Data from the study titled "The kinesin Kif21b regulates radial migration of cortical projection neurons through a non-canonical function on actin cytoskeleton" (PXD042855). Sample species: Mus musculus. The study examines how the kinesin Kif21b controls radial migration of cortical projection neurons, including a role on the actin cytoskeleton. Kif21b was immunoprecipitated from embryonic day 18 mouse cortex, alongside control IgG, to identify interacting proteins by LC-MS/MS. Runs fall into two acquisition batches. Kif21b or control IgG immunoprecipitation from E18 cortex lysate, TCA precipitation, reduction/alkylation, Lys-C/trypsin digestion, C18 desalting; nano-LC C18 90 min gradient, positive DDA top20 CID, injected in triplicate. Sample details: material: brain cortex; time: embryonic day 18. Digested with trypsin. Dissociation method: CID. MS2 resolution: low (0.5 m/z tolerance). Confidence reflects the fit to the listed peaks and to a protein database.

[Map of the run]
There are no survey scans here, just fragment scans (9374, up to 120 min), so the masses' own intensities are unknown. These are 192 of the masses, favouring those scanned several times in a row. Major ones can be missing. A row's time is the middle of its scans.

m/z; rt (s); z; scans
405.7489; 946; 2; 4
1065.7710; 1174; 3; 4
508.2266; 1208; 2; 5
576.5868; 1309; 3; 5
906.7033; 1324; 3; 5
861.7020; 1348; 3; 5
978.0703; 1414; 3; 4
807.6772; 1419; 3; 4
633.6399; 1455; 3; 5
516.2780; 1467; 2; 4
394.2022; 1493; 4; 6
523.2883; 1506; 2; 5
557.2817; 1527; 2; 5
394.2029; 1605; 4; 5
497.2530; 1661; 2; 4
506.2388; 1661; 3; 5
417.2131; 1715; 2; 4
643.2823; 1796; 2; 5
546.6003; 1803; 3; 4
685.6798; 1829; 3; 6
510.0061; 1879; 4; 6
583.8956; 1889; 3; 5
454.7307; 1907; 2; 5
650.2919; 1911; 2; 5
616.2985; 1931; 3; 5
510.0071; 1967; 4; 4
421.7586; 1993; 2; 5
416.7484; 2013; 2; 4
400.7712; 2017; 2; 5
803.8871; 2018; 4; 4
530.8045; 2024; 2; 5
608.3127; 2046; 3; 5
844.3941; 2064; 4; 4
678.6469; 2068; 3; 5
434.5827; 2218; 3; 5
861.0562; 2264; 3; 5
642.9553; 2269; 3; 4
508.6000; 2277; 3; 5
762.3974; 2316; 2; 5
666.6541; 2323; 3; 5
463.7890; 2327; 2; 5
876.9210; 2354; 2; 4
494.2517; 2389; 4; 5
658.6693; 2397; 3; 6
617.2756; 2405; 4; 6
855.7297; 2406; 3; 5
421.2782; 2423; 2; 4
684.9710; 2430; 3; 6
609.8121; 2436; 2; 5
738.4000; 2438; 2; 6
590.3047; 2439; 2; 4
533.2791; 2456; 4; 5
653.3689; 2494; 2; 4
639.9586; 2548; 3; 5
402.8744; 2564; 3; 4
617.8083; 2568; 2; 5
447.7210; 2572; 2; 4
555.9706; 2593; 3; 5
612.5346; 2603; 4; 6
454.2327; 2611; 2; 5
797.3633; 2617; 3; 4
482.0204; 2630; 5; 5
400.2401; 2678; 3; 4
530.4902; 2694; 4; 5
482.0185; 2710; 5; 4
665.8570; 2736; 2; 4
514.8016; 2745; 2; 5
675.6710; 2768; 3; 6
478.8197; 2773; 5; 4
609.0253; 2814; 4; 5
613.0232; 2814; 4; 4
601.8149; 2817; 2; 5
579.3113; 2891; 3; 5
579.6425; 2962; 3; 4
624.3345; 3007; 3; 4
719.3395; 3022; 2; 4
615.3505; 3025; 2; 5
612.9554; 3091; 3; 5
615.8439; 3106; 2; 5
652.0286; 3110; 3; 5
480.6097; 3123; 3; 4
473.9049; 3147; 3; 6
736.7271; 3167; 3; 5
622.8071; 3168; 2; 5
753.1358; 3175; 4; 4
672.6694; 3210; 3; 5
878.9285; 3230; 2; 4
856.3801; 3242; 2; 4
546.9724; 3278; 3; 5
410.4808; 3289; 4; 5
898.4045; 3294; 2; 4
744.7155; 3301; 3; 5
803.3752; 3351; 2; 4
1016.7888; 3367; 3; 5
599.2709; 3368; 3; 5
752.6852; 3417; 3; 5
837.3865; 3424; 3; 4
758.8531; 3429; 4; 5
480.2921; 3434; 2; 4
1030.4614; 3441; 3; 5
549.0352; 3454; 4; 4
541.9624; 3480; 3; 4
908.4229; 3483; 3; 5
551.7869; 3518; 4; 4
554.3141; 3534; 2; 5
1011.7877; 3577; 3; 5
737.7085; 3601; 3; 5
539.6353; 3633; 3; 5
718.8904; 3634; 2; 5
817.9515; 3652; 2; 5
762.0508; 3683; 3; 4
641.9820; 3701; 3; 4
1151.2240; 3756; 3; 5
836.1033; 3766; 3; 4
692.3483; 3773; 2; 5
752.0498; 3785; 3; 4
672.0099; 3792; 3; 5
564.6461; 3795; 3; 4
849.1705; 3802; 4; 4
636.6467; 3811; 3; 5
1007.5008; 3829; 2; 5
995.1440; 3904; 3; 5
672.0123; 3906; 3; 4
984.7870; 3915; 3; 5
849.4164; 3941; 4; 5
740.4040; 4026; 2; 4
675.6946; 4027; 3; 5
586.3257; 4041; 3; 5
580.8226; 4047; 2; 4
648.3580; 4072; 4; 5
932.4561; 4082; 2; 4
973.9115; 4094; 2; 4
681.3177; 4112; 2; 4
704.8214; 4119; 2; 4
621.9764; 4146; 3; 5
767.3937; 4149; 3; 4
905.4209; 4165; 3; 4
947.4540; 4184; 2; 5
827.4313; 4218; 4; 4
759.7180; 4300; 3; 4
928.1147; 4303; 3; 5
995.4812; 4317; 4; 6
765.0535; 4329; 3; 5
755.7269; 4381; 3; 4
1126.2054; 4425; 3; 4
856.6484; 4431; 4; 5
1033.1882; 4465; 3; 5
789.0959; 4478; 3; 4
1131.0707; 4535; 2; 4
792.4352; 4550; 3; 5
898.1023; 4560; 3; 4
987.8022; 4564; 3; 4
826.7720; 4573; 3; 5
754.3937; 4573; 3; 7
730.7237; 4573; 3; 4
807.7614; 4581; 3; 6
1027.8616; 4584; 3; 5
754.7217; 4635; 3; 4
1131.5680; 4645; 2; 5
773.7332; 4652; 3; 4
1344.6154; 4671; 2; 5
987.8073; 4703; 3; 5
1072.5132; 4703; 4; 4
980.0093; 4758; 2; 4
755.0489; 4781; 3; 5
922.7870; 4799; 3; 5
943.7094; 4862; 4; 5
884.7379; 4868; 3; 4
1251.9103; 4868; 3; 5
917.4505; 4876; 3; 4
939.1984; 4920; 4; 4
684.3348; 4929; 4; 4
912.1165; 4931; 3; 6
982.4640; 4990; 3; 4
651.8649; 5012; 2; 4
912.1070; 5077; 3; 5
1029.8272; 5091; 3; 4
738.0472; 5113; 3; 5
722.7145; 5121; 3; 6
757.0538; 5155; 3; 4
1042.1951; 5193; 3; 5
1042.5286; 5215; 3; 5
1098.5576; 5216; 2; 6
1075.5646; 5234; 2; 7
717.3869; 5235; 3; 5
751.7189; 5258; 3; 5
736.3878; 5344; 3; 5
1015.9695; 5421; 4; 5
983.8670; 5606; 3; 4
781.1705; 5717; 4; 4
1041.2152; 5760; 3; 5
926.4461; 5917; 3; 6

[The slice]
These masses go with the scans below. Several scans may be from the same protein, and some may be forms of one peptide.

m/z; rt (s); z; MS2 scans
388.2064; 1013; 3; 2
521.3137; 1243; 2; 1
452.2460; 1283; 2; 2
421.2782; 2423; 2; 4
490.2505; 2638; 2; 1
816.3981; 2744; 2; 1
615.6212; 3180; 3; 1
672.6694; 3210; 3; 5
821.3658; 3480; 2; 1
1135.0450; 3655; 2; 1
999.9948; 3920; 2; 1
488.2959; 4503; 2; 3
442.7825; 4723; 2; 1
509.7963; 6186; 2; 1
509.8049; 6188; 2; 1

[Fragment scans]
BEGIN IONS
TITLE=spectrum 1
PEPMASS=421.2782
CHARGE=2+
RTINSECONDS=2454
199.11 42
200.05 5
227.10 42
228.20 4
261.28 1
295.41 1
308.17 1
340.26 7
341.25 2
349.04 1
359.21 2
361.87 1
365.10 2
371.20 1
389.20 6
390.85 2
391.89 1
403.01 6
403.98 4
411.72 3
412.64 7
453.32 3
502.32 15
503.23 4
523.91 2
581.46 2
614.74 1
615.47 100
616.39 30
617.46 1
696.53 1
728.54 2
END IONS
Peak labels: a2 (199.11) | b2 (227.10) | b3 (340.26) | y3 (389.20) | b4 (453.32) | y4 (502.32) | y4+i (503.23) | b5 (581.46) | y5 (615.47) | y5+i (616.39)
Proposed peptides:
#1 LILLQNK - high, 99%
From: Kinesin-like protein KIF21B (Kif21b, Q9QXL1) (or a close relative)

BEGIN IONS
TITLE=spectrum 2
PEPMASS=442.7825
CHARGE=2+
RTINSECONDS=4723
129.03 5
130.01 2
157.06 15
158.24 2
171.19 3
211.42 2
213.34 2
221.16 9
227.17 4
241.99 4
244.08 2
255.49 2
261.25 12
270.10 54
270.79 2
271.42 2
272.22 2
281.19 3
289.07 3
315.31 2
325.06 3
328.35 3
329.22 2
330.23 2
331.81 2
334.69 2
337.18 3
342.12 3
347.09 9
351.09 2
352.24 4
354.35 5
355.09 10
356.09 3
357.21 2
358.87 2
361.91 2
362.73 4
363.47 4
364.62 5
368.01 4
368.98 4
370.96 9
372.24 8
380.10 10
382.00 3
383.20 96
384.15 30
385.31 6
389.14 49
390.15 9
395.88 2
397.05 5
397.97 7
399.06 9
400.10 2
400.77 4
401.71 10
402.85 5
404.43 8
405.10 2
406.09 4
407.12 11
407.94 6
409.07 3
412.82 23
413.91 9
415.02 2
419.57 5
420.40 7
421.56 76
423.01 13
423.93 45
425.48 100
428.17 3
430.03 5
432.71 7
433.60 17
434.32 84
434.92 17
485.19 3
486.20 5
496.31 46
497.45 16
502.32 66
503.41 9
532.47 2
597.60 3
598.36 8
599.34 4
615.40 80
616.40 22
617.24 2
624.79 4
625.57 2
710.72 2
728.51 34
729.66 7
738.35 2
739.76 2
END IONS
Against scan 1, this peptide measures about 43.01 Da heavier. The peaks in common include that scan's y3, y4 and y5. Shifted by that mass: scan 1's b2 to 270.10, b3 to 383.20, b4 to 496.31.
Peak labels: b1 (157.06) | y2-NH3 (244.08) | y2 (261.25) | b2 (270.10) | a3 (355.09) | b3 (383.20) | b3+i (384.15) | y3 (389.14) | y3+i (390.15) | parent-H2O²⁺ (433.60) | b4 (496.31) | b4+i (497.45) | y4 (502.32) | y4+i (503.41) | y5-NH3 (598.36) | y5-NH3+i (599.34) | y5 (615.40) | y5+i (616.40) | y6 (728.51) | y6+i (729.66) | b6 (738.35)
Proposed peptides:
#1 [+43.0058]-LILLQNK - fairly high, 90%
From: Kinesin-like protein KIF21B (Kif21b, Q9QXL1) (or a close relative)

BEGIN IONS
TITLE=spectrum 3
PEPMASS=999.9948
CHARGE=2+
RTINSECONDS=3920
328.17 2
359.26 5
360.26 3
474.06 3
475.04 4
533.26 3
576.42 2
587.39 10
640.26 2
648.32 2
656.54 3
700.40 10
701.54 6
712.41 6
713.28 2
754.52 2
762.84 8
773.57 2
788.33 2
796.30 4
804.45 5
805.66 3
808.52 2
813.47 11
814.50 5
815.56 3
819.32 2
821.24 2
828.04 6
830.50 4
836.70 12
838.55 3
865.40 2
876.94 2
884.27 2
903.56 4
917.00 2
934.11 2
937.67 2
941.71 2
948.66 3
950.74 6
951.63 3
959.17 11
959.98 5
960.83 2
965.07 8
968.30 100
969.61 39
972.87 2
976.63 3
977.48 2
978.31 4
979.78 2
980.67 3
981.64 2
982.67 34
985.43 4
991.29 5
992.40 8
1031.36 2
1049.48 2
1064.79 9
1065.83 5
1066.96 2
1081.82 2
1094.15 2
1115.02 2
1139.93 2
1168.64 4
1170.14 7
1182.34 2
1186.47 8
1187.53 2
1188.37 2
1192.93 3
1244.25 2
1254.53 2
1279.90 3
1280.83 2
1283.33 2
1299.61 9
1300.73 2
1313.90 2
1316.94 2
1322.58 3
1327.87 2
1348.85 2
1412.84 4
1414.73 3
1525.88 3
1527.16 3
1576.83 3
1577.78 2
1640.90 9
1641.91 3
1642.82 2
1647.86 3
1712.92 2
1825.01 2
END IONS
Peak labels: y3 (359.26) | b4 (475.04) | y5 (587.39) | y6 (700.40) | y13²⁺ (712.41) | y14²⁺ (762.84) | y7 (813.47) | y7+i (814.50) | y15²⁺ (836.70) | y8 (950.74) | y8+i (951.63) | y9 (1064.79) | y9+i (1065.83) | b11 (1186.47) | b11+i (1187.53) | y11 (1279.90) | y11+i (1280.83) | b12 (1299.61) | b12+i (1300.73) | y12-H2O (1348.85) | b13 (1412.84) | b14 (1525.88) | b15 (1640.90) | b15+i (1641.91)
Proposed peptides:
#1 [-17.0265]-QTDM[+15.9949]TGSSQNHLLLDALR - high, 99%
From: Kinesin-like protein KIF21B (Kif21b, Q9QXL1)

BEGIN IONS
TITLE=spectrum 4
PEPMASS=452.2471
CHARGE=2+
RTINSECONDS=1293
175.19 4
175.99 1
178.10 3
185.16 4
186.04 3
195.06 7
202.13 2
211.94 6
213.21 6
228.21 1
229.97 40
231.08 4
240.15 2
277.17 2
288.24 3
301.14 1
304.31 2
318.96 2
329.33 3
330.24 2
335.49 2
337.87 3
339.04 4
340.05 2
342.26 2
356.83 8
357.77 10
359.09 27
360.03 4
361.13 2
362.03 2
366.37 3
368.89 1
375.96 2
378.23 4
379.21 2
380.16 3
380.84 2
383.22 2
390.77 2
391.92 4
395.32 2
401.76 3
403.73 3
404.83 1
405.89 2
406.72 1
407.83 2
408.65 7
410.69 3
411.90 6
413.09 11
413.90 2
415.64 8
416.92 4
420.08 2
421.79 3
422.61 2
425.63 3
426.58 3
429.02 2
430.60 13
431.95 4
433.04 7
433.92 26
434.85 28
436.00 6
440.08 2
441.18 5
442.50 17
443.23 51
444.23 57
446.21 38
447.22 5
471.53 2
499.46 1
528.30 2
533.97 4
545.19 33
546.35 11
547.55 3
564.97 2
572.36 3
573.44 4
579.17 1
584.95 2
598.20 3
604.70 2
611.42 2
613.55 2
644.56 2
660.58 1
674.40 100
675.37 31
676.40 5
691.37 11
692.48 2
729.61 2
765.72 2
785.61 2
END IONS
Peak labels: y1 (175.19) | b2 (229.97) | y2 (288.24) | b3 or y3 (359.09) | b4-NH3 (441.18) | parent-H2O²⁺ (443.23) | parent-NH3²⁺ (444.23) | y4 (446.21) | y4+i (447.22) | y5 or b5 (545.19) | b6-H2O (598.20) | y6 (674.40) | y6+i (675.37)
Proposed peptides:
#1 TQEVSALR - high, 98%
From: Kinesin-like protein KIF21B (Kif21b, Q9QXL1)

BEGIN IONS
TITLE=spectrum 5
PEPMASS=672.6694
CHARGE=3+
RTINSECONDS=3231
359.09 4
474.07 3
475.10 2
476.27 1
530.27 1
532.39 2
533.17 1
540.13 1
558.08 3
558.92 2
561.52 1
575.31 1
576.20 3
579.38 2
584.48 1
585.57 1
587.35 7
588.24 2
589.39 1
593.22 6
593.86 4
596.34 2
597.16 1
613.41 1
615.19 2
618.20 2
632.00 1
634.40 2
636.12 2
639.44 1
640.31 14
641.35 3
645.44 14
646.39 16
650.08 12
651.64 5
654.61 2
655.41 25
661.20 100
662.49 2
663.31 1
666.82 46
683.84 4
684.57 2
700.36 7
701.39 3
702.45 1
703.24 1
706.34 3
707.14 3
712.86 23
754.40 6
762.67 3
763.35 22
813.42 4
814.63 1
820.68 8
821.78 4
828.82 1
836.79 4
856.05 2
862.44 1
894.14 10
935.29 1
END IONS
Against scan 3, the neutral mass is about 17.01 Da heavier. Shared peaks include scan 3's y3, y5, y6, y7 and y13²⁺.
Peak labels: y3 (359.09) | b5-NH3 (576.20) | y5 (587.35) | y5+i (588.24) | y11²⁺ (640.31) | b6 (650.08) | parent-H2O³⁺ (666.82) | y12²⁺ (683.84) | y6 (700.36) | y6+i (701.39) | y13²⁺ (712.86) | y7 (813.42) | y16²⁺ (894.14)
Proposed peptides:
#1 QTDM[+15.9949]TGSSQNHLLLDALR - high, 99%
From: Kinesin-like protein KIF21B (Kif21b, Q9QXL1)

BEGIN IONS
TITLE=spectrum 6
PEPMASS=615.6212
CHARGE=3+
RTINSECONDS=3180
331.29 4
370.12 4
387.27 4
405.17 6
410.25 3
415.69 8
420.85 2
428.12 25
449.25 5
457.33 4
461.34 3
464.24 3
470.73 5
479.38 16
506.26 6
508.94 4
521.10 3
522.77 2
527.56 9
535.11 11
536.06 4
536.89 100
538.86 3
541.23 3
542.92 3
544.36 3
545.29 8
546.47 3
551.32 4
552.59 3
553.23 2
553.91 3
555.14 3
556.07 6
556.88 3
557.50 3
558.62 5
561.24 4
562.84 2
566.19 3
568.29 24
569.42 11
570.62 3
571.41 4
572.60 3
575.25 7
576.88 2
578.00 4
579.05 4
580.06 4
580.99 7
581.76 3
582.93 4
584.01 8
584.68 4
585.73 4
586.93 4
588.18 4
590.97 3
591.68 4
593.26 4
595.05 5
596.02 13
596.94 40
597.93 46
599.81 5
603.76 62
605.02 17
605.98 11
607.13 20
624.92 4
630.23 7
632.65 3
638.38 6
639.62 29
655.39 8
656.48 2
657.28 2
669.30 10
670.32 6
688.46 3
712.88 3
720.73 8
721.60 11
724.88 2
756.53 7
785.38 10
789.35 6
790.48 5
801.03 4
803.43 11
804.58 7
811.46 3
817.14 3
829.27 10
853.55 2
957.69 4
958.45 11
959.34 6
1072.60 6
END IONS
Peak labels: y3 (405.17) | y4 (506.26) | y8²⁺ (545.29) | b5 (568.29) | b5+i (569.42) | y9²⁺ (596.02) | y10²⁺ (639.62) | b6 (655.39) | b6+i (656.48) | y5 (669.30) | b7 (756.53) | b13²⁺ (785.38) | y6 (829.27) | y7 (958.45) | y7+i (959.34)
Proposed peptides:
#1 VLQNLSTMEC[+57.0215]YTEEK - high, 99%
From: Kinesin-like protein KIF21B (Kif21b, Q9QXL1)

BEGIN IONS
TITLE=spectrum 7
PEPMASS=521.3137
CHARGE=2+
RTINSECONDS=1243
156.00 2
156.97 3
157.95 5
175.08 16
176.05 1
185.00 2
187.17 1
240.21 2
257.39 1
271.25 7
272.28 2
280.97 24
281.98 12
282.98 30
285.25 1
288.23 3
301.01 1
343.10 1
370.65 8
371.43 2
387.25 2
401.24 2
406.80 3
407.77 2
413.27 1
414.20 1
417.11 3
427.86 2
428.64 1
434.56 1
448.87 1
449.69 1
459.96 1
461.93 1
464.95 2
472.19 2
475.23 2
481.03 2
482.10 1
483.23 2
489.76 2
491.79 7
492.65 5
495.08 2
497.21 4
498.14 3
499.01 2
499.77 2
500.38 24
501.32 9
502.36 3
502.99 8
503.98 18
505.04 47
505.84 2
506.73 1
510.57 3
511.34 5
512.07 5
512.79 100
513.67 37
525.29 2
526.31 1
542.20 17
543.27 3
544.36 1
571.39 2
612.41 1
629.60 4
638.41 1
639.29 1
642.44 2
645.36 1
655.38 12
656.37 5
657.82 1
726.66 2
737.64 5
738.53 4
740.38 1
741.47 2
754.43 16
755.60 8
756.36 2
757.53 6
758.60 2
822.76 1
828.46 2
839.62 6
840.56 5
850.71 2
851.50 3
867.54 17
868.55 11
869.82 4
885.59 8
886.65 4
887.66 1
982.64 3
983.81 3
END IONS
Peak labels: y1 (175.08) | y2-NH3 (271.25) | y2 (288.23) | y3 (387.25) | y4 (500.38) | y4+i (501.32) | parent-H2O²⁺ (512.79) | b4-NH3 (525.29) | b4-NH3+i (526.31) | b4 (542.20) | b4+i (543.27) | b5 (655.38) | b5+i (656.37) | b6 (754.43) | b6+i (755.60) | y6 (757.53) | y6+i (758.60) | b7 (867.54) | y7 (885.59) | y7+i (886.65)
Proposed peptides:
#1 RQQEIVLR - high, 99%
From: Kinesin-like protein KIF21B (Kif21b, Q9QXL1)

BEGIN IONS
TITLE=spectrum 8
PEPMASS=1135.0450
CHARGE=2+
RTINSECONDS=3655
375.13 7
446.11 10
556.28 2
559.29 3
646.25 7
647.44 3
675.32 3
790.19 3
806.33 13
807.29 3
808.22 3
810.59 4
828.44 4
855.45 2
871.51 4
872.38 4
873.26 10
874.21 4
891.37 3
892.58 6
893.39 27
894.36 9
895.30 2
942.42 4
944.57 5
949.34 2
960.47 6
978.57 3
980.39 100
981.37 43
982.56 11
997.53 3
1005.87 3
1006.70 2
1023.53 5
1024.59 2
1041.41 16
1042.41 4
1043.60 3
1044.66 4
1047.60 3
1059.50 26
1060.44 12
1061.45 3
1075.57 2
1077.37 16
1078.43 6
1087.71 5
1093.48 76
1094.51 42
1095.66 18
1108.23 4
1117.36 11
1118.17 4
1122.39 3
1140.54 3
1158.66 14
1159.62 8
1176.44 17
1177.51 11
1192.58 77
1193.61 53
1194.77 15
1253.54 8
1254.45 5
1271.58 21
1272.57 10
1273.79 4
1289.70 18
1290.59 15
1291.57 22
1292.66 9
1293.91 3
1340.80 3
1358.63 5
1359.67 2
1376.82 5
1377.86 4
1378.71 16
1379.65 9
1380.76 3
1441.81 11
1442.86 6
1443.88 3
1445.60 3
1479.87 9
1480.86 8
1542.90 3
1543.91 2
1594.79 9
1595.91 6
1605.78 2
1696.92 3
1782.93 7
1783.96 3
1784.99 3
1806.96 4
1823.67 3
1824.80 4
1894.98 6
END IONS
Peak labels: y3 (375.13) | y4 (446.11) | b5-H2O (556.28) | y5 (559.29) | b6 (675.32) | b7 (790.19) | y7 (806.33) | y7+i (807.29) | b8-H2O (873.26) | b8-H2O+i (874.21) | b8 (891.37) | y8 (893.39) | y8+i (894.36) | b9-H2O (960.47) | y9 (980.39) | y9+i (981.37) | b10-H2O (1059.50) | b10-H2O+i (1060.44) | y10-H2O (1075.57) | b10 (1077.37) | b10+i (1078.43) | y10 (1093.48) | y10+i (1094.51) | b11 (1176.44) | b11+i (1177.51) | y11 (1192.58) | y11+i (1193.61) | b12-H2O (1271.58) | b12-H2O+i (1272.57) | b12 (1289.70) | b12+i (1290.59) | y12 (1291.57) | y12+i (1292.66) | b13-H2O (1358.63) | b13-H2O+i (1359.67) | y13 (1378.71) | y13+i (1379.65) | b14-H2O (1445.60) | y14 (1479.87) | y14+i (1480.86) | y15 (1594.79) | y15+i (1595.91) | b15-H2O (1605.78) | y17 (1782.93) | y17+i (1783.96) | b17 (1823.67)
Proposed peptides:
#1 EELDSTDTSVVISSC[+57.0215]SLAEAR - high, 99%
From: Kinesin-like protein KIF21B (Kif21b, Q9QXL1)

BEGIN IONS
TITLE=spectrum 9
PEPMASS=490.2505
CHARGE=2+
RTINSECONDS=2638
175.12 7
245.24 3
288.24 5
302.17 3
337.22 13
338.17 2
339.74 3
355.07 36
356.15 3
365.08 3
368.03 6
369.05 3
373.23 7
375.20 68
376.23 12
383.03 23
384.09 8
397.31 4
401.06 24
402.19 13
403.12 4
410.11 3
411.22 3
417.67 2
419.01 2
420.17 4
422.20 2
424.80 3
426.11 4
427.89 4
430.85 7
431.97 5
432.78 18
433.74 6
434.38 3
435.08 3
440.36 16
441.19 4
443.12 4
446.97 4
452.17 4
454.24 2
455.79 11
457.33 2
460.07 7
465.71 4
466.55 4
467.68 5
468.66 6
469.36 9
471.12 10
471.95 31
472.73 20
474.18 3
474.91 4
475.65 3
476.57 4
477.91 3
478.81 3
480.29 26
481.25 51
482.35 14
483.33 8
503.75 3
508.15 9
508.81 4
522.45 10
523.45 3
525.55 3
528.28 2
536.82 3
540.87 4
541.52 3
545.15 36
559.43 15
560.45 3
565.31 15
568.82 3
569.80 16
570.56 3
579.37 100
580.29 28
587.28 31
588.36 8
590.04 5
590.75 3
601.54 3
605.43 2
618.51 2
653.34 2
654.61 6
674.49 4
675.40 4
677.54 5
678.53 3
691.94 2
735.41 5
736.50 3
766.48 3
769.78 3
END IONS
Peak labels: y1 (175.12) | y2 (288.24) | b3 (302.17) | y3 (375.20) | y3+i (376.23) | b4-H2O (383.03) | b4-H2O+i (384.09) | b4 (401.06) | parent-H2O²⁺ (481.25) | y4 (522.45) | y4+i (523.45) | y5 (579.37) | y5+i (580.29) | b6-H2O (587.28) | b6-H2O+i (588.36) | y7 (735.41)
Proposed peptides:
#1 EDGVGFSIR - high, 99%
From: Kinesin-like protein KIF21B (Kif21b, Q9QXL1)

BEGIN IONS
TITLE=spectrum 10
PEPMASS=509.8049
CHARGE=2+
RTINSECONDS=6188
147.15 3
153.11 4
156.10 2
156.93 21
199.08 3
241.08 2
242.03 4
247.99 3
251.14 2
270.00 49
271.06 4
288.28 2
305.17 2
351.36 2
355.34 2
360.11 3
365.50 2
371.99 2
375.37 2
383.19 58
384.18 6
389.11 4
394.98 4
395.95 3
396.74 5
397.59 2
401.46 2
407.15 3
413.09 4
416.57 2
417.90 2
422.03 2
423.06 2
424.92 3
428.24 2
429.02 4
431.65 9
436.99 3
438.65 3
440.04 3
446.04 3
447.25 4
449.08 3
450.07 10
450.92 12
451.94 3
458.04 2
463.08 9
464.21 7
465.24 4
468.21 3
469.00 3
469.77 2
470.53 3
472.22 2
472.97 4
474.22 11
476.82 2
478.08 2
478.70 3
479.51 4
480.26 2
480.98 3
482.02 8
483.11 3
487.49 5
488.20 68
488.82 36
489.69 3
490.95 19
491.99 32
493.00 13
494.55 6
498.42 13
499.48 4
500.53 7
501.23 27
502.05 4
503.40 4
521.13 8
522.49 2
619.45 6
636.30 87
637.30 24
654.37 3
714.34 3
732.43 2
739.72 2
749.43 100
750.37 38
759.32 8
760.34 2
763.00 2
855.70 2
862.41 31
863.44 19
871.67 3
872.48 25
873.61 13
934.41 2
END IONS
Peak labels: y1 (147.15) | b1 (156.93) | b2 (270.00) | b3 (383.19) | b3+i (384.18) | y3 (407.15) | y7²⁺ (431.65) | b4 (498.42) | b4+i (499.48) | y4 (521.13) | y5 (636.30) | y5+i (637.30) | y6 (749.43) | y6+i (750.37) | b6 (759.32) | b6+i (760.34) | y7 (862.41) | y7+i (863.44) | b7 (872.48) | b7+i (873.61)
Proposed peptides:
#1 [+43.0058]-LLLDNFLK - fairly high, 90%
From: Kinesin-like protein KIF21B (Kif21b, Q9QXL1)

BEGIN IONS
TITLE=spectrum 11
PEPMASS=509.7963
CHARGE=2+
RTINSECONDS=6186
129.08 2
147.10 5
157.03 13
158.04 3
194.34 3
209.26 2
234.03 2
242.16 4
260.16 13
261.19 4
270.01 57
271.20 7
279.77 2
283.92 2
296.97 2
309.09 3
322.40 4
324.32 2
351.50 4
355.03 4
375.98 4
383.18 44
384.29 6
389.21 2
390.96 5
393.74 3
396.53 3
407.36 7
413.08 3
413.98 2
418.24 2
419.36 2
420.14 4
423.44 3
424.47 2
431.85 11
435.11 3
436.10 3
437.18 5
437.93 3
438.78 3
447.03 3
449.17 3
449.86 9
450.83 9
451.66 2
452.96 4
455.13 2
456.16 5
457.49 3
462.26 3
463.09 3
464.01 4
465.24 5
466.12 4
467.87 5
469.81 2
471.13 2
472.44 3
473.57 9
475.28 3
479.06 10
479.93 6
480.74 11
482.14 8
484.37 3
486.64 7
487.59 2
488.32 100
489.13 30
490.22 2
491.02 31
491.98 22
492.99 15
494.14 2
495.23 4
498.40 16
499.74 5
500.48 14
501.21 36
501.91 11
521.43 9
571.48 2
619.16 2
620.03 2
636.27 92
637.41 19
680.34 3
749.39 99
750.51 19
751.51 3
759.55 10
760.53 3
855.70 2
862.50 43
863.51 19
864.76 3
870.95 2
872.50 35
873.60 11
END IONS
Same precursor as scan 10 and at about the same time. Recurring here: that scan's b7, y1, y3, y4, y5, y6, y7 and y7²⁺.
Peak labels: y1 (147.10) | b1 (157.03) | y2 (260.16) | b2 (270.01) | b3 (383.18) | b3+i (384.29) | y3-H2O (389.21) | y3 (407.36) | y7²⁺ (431.85) | b4 (498.40) | parent-H2O²⁺ (501.21) | y4 (521.43) | y5 (636.27) | y5+i (637.41) | y6 (749.39) | y6+i (750.51) | y7 (862.50) | y7+i (863.51) | b7 (872.50) | b7+i (873.60)
Proposed peptides:
#1 [+43.0058]-LLLDNFLK - fairly high, 90%
From: Kinesin-like protein KIF21B (Kif21b, Q9QXL1)

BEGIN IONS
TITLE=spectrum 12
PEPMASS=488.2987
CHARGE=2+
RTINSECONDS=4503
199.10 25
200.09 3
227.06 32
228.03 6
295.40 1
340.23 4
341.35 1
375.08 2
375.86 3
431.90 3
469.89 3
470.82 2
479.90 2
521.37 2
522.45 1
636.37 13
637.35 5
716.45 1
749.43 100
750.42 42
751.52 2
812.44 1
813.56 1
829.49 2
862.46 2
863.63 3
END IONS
Against scan 11, the neutral mass is about 43.00 Da lighter. The peaks in common include that scan's y5, y6, y7 and y7²⁺. Moved by the same mass: scan 11's b2 to 227.06, b3 to 340.23, b7 to 829.49.
Peak labels: a2 (199.10) | b2 (227.06) | b3 (340.23) | y7²⁺ (431.90) | y5 (636.37) | y5+i (637.35) | b6 (716.45) | y6 (749.43) | y6+i (750.42) | b7-NH3 (812.44) | b7 (829.49) | y7 (862.46)
Proposed peptides:
#1 LLLDNFLK - high, 99%
From: Kinesin-like protein KIF21B (Kif21b, Q9QXL1)

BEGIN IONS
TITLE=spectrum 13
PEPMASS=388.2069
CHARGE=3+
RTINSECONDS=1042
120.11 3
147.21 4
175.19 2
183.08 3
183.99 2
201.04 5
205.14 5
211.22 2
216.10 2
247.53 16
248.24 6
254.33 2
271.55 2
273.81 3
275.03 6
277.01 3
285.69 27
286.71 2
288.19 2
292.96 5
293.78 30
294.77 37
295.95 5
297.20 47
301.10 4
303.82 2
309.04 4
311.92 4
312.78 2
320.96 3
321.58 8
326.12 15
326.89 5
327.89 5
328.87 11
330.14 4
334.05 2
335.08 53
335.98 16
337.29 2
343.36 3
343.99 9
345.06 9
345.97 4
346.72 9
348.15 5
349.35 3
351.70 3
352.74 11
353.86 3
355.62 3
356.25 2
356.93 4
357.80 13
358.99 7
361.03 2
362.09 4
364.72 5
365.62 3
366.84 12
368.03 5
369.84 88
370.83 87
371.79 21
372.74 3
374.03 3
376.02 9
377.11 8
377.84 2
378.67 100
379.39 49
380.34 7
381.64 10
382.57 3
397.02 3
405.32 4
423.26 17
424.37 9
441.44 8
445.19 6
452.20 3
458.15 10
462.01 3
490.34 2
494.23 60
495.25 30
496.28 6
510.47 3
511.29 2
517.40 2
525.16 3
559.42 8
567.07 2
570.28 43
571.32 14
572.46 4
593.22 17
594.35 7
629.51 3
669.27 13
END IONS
Peak labels: y4²⁺ (247.53) | b5²⁺ (285.69) | y2 (293.78) | y5²⁺ (297.20) | b6-H2O²⁺ (326.12) | b6²⁺ (335.08) | y3 or b4-H2O (423.26) | y4 (494.23) | b5 (570.28) | b5+i (571.32) | y5 (593.22) | y5+i (594.35) | b6 (669.27)
Proposed peptides:
#1 KLQAEVAEM[+15.9949]K - high, 99%
From: Kinesin-like protein KIF21B (Kif21b, Q9QXL1)

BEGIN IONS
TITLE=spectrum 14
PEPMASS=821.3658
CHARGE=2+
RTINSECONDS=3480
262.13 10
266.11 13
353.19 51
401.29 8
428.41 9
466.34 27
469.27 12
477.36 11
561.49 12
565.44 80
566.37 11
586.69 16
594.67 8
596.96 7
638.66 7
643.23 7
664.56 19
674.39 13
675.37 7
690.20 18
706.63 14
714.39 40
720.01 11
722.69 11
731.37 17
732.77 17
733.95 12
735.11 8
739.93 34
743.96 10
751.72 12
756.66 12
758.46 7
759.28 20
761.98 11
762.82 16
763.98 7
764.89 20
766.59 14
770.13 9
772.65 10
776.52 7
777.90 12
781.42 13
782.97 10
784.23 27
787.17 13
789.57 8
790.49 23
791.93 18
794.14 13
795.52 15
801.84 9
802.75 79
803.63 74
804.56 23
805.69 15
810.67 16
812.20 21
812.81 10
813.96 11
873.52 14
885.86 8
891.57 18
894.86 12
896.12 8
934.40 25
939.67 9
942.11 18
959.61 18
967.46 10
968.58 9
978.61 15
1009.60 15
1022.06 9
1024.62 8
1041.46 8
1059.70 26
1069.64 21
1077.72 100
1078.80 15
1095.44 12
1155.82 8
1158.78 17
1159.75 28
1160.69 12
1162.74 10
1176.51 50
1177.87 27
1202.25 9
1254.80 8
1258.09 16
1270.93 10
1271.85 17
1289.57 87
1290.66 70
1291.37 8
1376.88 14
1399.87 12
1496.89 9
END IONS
Relative to scan 8, the neutral mass is about 627.36 Da lighter. The peaks in common include that scan's b7, b8, b10, b11 and b12. Moved by the same mass: scan 8's y8 to 266.11 (y2 here), y9 to 353.19 (y3 here), y10 to 466.34 (y4 here), y11 to 565.44 (y5 here), y12 to 664.56 (y6 here).
Peak labels: y2 (266.11) | y3 (353.19) | y4 (466.34) | b4-H2O (469.27) | y5 (565.44) | y5+i (566.37) | y6 (664.56) | b7 (790.49) | parent-H2O²⁺ (812.81) | b8-H2O (873.52) | b8 (891.57) | y9 (967.46) | b9 (978.61) | b10 (1077.72) | b10+i (1078.80) | y11 (1155.82) | b11 (1176.51) | b12 (1289.57) | b12+i (1290.66) | b13 (1376.88)
Proposed peptides:
#1 EELDSTDTSVVISSC[+57.0215] - high, 99%
From: Kinesin-like protein KIF21B (Kif21b, Q9QXL1)

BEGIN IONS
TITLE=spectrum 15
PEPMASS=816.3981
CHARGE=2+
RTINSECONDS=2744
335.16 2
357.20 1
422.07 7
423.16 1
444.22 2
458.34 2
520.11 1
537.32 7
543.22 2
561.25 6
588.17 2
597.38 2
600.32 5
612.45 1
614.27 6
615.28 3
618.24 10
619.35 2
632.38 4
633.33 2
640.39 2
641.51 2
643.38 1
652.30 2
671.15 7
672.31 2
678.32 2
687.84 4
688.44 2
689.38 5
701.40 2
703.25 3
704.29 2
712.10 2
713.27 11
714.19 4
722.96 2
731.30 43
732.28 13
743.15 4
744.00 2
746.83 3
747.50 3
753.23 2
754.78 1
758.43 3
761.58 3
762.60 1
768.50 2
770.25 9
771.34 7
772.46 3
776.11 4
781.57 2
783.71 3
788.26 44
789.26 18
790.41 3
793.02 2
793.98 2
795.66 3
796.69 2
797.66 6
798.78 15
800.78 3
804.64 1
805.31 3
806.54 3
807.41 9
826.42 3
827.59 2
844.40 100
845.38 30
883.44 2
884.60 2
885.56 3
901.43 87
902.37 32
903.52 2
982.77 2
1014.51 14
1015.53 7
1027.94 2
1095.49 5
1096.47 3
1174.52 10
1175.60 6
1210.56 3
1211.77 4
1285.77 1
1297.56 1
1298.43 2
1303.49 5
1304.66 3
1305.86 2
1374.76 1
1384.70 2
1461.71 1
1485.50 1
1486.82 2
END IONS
Peak labels: y3 (335.16) | y4 (422.07) | y4+i (423.16) | y5 (537.32) | b6-H2O (600.32) | b6 (618.24) | b6+i (619.35) | y6-H2O (632.38) | y13²⁺ (687.84) | a7 (703.25) | b7-H2O (713.27) | b7-H2O+i (714.19) | b7 (731.30) | b7+i (732.28) | y7 (747.50) | b8-H2O (770.25) | b8 (788.26) | b8+i (789.26) | parent-H2O²⁺ (807.41) | y8-H2O (826.42) | y8-H2O+i (827.59) | y8 (844.40) | y8+i (845.38) | y9-H2O (883.44) | y9 (901.43) | y9+i (902.37) | y10 (1014.51) | y10+i (1015.53) | b11 (1095.49) | b11+i (1096.47) | y11 (1174.52) | y11+i (1175.60) | b12 (1210.56) | b13 (1297.56) | y12 (1303.49) | y12+i (1304.66) | b14 (1384.70)
Proposed peptides:
#1 AVSAEC[+57.0215]LGPPLDSSTK - high, 99%
From: Kinesin-like protein KIF21B (Kif21b, Q9QXL1)

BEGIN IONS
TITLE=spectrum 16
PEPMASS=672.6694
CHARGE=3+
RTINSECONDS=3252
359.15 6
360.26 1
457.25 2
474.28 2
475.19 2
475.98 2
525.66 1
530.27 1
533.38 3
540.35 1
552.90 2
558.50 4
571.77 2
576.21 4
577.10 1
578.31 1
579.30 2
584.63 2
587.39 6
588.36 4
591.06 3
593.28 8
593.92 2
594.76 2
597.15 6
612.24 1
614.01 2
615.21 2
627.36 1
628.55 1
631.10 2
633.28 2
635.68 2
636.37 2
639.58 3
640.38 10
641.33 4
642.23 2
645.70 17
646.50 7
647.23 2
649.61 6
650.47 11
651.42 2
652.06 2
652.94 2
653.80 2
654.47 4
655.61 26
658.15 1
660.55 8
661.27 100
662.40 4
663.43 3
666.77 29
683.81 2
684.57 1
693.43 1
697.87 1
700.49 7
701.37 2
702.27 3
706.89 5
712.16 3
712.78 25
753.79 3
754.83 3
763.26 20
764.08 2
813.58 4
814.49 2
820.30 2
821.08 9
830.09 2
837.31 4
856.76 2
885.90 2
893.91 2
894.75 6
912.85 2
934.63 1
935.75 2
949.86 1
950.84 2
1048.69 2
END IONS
The same precursor as scan 5 and at about the same time. Shared peaks include that scan's y5, y6, y7, y11²⁺ and y13²⁺.
Peak labels: b5-NH3 (576.21) | b5-NH3+i (577.10) | y5 (587.39) | b5 (593.28) | b6-NH3 (633.28) | y11²⁺ (640.38) | parent-H2O³⁺ (666.77) | y6 (700.49) | y6+i (701.37) | y13²⁺ (712.78) | y14²⁺ or b14-H2O²⁺ (763.26) | y7 (813.58) | y7+i (814.49)
Proposed peptides:
#1 QTDM[+15.9949]TGSSQNHLLLDALR - high, 99%
From: Kinesin-like protein KIF21B (Kif21b, Q9QXL1)

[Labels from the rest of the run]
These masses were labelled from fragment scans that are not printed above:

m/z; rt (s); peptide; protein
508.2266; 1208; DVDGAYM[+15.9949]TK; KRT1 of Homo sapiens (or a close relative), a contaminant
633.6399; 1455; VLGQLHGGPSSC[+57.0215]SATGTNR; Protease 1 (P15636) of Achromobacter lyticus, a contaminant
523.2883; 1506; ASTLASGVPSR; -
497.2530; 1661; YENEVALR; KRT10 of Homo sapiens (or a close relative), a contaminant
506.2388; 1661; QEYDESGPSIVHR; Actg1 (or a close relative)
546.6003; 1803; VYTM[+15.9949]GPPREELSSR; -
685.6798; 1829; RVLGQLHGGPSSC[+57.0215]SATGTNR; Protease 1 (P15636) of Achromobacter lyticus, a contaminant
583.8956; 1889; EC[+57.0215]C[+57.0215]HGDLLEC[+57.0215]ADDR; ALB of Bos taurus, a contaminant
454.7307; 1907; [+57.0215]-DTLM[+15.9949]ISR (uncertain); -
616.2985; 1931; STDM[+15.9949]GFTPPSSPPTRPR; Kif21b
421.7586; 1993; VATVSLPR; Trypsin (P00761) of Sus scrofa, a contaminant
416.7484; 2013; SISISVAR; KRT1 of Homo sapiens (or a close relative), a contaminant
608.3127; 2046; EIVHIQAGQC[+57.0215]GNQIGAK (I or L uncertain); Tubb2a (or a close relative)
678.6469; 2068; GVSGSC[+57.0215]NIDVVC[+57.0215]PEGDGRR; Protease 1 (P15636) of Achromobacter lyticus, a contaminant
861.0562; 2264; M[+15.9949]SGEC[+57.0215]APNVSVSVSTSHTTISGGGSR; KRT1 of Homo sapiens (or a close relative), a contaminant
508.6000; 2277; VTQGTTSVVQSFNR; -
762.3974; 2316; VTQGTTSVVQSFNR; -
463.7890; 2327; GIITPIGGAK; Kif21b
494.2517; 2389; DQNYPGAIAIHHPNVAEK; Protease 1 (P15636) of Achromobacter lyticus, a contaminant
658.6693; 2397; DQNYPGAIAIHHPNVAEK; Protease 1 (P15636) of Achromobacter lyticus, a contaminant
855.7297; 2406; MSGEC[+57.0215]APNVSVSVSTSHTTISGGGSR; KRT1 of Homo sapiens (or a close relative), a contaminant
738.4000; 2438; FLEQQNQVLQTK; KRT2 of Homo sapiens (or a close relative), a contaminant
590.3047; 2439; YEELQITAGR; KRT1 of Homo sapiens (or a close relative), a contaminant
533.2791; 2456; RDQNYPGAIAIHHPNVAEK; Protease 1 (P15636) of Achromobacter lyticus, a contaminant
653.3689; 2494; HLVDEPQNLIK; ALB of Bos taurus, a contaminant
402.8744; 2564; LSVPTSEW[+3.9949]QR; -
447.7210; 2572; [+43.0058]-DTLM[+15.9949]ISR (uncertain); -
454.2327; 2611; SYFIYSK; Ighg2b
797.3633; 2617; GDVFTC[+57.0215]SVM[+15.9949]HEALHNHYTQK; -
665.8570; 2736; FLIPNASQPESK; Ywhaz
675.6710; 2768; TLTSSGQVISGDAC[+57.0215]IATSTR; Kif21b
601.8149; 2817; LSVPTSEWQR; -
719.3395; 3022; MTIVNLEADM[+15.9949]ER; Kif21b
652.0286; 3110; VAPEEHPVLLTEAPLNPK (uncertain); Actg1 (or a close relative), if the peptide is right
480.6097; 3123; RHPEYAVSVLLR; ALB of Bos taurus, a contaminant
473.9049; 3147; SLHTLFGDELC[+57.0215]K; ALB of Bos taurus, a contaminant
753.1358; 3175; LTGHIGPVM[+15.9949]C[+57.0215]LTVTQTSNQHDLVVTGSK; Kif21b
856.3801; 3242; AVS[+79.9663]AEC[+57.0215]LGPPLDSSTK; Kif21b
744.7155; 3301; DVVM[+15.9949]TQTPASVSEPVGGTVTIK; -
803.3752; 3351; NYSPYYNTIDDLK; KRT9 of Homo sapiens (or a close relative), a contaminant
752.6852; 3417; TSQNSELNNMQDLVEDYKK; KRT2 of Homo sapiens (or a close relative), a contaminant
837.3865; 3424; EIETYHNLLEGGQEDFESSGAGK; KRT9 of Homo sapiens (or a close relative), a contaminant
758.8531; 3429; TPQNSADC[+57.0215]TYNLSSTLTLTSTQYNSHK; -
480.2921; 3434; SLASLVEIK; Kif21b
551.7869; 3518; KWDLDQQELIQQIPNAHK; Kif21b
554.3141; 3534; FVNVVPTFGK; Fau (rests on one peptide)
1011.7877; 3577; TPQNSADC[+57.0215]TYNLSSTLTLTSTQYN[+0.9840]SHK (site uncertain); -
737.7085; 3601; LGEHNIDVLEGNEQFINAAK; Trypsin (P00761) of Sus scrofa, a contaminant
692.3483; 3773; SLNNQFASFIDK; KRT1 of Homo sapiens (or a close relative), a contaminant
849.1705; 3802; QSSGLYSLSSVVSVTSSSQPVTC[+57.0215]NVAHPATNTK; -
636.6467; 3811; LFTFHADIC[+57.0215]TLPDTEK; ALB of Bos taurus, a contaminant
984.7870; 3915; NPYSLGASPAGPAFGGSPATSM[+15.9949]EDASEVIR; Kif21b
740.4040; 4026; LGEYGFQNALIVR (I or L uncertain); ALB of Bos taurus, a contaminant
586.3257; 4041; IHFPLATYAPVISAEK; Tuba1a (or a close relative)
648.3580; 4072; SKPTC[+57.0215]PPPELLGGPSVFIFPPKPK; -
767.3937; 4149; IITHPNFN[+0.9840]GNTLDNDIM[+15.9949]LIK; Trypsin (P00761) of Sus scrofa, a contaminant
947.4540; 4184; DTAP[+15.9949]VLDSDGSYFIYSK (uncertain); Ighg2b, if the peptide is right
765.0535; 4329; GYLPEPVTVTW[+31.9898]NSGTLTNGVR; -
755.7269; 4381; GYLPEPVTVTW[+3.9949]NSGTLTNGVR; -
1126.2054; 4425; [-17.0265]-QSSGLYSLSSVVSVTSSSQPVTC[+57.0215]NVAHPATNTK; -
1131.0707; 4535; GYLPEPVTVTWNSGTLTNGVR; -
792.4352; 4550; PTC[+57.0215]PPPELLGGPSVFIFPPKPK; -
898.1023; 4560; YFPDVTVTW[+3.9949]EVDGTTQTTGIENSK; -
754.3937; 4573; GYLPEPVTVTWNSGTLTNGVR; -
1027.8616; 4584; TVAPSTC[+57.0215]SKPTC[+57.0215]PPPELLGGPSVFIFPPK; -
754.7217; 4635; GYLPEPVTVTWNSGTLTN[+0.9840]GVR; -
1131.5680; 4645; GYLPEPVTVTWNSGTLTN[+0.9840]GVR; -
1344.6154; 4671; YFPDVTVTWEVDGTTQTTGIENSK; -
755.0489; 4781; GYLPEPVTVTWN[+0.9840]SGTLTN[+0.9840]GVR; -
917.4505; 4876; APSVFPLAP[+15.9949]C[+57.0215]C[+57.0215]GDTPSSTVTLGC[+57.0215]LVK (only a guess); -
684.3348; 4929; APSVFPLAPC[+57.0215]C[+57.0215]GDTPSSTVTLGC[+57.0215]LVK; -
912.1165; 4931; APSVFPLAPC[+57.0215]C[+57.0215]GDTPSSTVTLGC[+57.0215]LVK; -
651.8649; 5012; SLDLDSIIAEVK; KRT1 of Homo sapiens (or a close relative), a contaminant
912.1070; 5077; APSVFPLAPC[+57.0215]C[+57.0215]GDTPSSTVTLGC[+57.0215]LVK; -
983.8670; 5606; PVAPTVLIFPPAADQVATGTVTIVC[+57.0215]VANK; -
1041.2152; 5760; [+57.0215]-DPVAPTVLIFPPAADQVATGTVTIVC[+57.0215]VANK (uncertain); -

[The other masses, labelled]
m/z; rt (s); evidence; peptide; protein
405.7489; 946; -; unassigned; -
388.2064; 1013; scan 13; KLQAEVAEM[+15.9949]K; Kif21b
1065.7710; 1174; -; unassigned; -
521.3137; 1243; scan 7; RQQEIVLR; Kif21b
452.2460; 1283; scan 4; TQEVSALR; Kif21b
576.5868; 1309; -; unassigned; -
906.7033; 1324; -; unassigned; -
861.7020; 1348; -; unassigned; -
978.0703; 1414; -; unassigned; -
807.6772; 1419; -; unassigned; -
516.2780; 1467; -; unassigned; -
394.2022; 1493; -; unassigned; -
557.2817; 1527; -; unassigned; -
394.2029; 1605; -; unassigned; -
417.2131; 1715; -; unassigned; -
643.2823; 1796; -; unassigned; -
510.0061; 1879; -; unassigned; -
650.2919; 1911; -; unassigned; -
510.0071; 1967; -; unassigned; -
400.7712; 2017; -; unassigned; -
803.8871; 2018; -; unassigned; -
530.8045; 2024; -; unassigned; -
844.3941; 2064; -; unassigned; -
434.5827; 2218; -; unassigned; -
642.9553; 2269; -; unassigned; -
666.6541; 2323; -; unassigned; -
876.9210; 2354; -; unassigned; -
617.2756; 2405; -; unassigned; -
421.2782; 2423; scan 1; LILLQNK; Kif21b (or a close relative)
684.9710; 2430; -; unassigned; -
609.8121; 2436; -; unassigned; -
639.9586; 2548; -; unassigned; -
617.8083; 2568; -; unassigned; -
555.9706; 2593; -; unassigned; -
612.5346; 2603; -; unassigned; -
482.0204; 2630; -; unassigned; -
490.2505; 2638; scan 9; EDGVGFSIR; Kif21b
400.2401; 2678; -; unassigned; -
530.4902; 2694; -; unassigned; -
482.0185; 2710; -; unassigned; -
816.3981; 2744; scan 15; AVSAEC[+57.0215]LGPPLDSSTK; Kif21b
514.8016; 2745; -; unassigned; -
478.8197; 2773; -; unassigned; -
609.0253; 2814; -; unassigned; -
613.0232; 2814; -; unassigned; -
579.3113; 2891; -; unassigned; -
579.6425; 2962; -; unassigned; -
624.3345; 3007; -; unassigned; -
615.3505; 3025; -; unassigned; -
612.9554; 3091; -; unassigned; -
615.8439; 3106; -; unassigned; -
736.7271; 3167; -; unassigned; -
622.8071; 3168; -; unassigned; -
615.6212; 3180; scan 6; VLQNLSTMEC[+57.0215]YTEEK; Kif21b
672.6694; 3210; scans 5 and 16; QTDM[+15.9949]TGSSQNHLLLDALR; Kif21b
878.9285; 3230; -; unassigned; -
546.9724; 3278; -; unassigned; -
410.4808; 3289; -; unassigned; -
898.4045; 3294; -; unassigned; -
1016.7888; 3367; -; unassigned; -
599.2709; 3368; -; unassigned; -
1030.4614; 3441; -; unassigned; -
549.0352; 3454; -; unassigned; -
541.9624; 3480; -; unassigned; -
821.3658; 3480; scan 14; EELDSTDTSVVISSC[+57.0215]; Kif21b
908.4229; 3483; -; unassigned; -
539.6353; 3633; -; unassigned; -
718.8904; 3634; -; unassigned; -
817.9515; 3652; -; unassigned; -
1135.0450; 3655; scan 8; EELDSTDTSVVISSC[+57.0215]SLAEAR; Kif21b
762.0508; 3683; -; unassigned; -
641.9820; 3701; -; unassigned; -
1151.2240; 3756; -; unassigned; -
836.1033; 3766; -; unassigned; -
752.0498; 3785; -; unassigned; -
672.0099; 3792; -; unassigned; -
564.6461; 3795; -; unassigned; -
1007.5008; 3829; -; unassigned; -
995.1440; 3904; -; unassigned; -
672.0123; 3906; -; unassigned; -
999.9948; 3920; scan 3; [-17.0265]-QTDM[+15.9949]TGSSQNHLLLDALR; Kif21b
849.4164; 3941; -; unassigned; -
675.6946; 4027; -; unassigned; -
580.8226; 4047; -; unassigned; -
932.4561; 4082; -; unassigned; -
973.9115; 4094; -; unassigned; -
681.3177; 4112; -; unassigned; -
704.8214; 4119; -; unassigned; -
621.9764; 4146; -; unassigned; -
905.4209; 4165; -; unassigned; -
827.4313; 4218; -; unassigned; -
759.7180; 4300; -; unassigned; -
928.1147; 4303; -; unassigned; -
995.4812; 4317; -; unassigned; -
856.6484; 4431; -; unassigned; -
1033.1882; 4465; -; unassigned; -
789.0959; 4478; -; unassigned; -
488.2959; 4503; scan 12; LLLDNFLK; Kif21b
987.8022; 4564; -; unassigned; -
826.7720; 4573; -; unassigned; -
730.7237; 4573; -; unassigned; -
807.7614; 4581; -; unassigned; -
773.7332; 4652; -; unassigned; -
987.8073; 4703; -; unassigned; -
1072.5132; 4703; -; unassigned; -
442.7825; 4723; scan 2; [+43.0058]-LILLQNK; Kif21b (or a close relative)
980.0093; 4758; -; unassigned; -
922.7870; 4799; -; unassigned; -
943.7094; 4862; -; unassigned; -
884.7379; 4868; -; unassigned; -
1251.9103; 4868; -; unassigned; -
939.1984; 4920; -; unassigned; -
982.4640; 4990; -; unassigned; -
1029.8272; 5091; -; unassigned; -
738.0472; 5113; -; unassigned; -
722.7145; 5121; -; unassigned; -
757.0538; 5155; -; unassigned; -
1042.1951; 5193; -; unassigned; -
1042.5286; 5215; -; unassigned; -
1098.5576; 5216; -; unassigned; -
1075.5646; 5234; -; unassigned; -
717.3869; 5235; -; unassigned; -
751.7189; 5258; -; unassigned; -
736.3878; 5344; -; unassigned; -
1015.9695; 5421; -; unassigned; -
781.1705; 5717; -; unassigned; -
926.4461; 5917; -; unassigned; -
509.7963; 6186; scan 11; [+43.0058]-LLLDNFLK; Kif21b
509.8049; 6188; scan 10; [+43.0058]-LLLDNFLK; Kif21b

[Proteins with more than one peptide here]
- Scans 1, 2, 3, 4, 5, 6, 7, 8, 9, 10, 11, 12, 13, 14, 15 and 16: 11 peptides of Kinesin-like protein KIF21B (Kif21b, Q9QXL1). These scans cover residues 672-678, 689-703, 748-757, 807-814, 817-824, 1012-1040, 1065-1082, 1148-1163 and 1177-1185 of its 1668 residues. 1 of the peptides could also come from a close relative.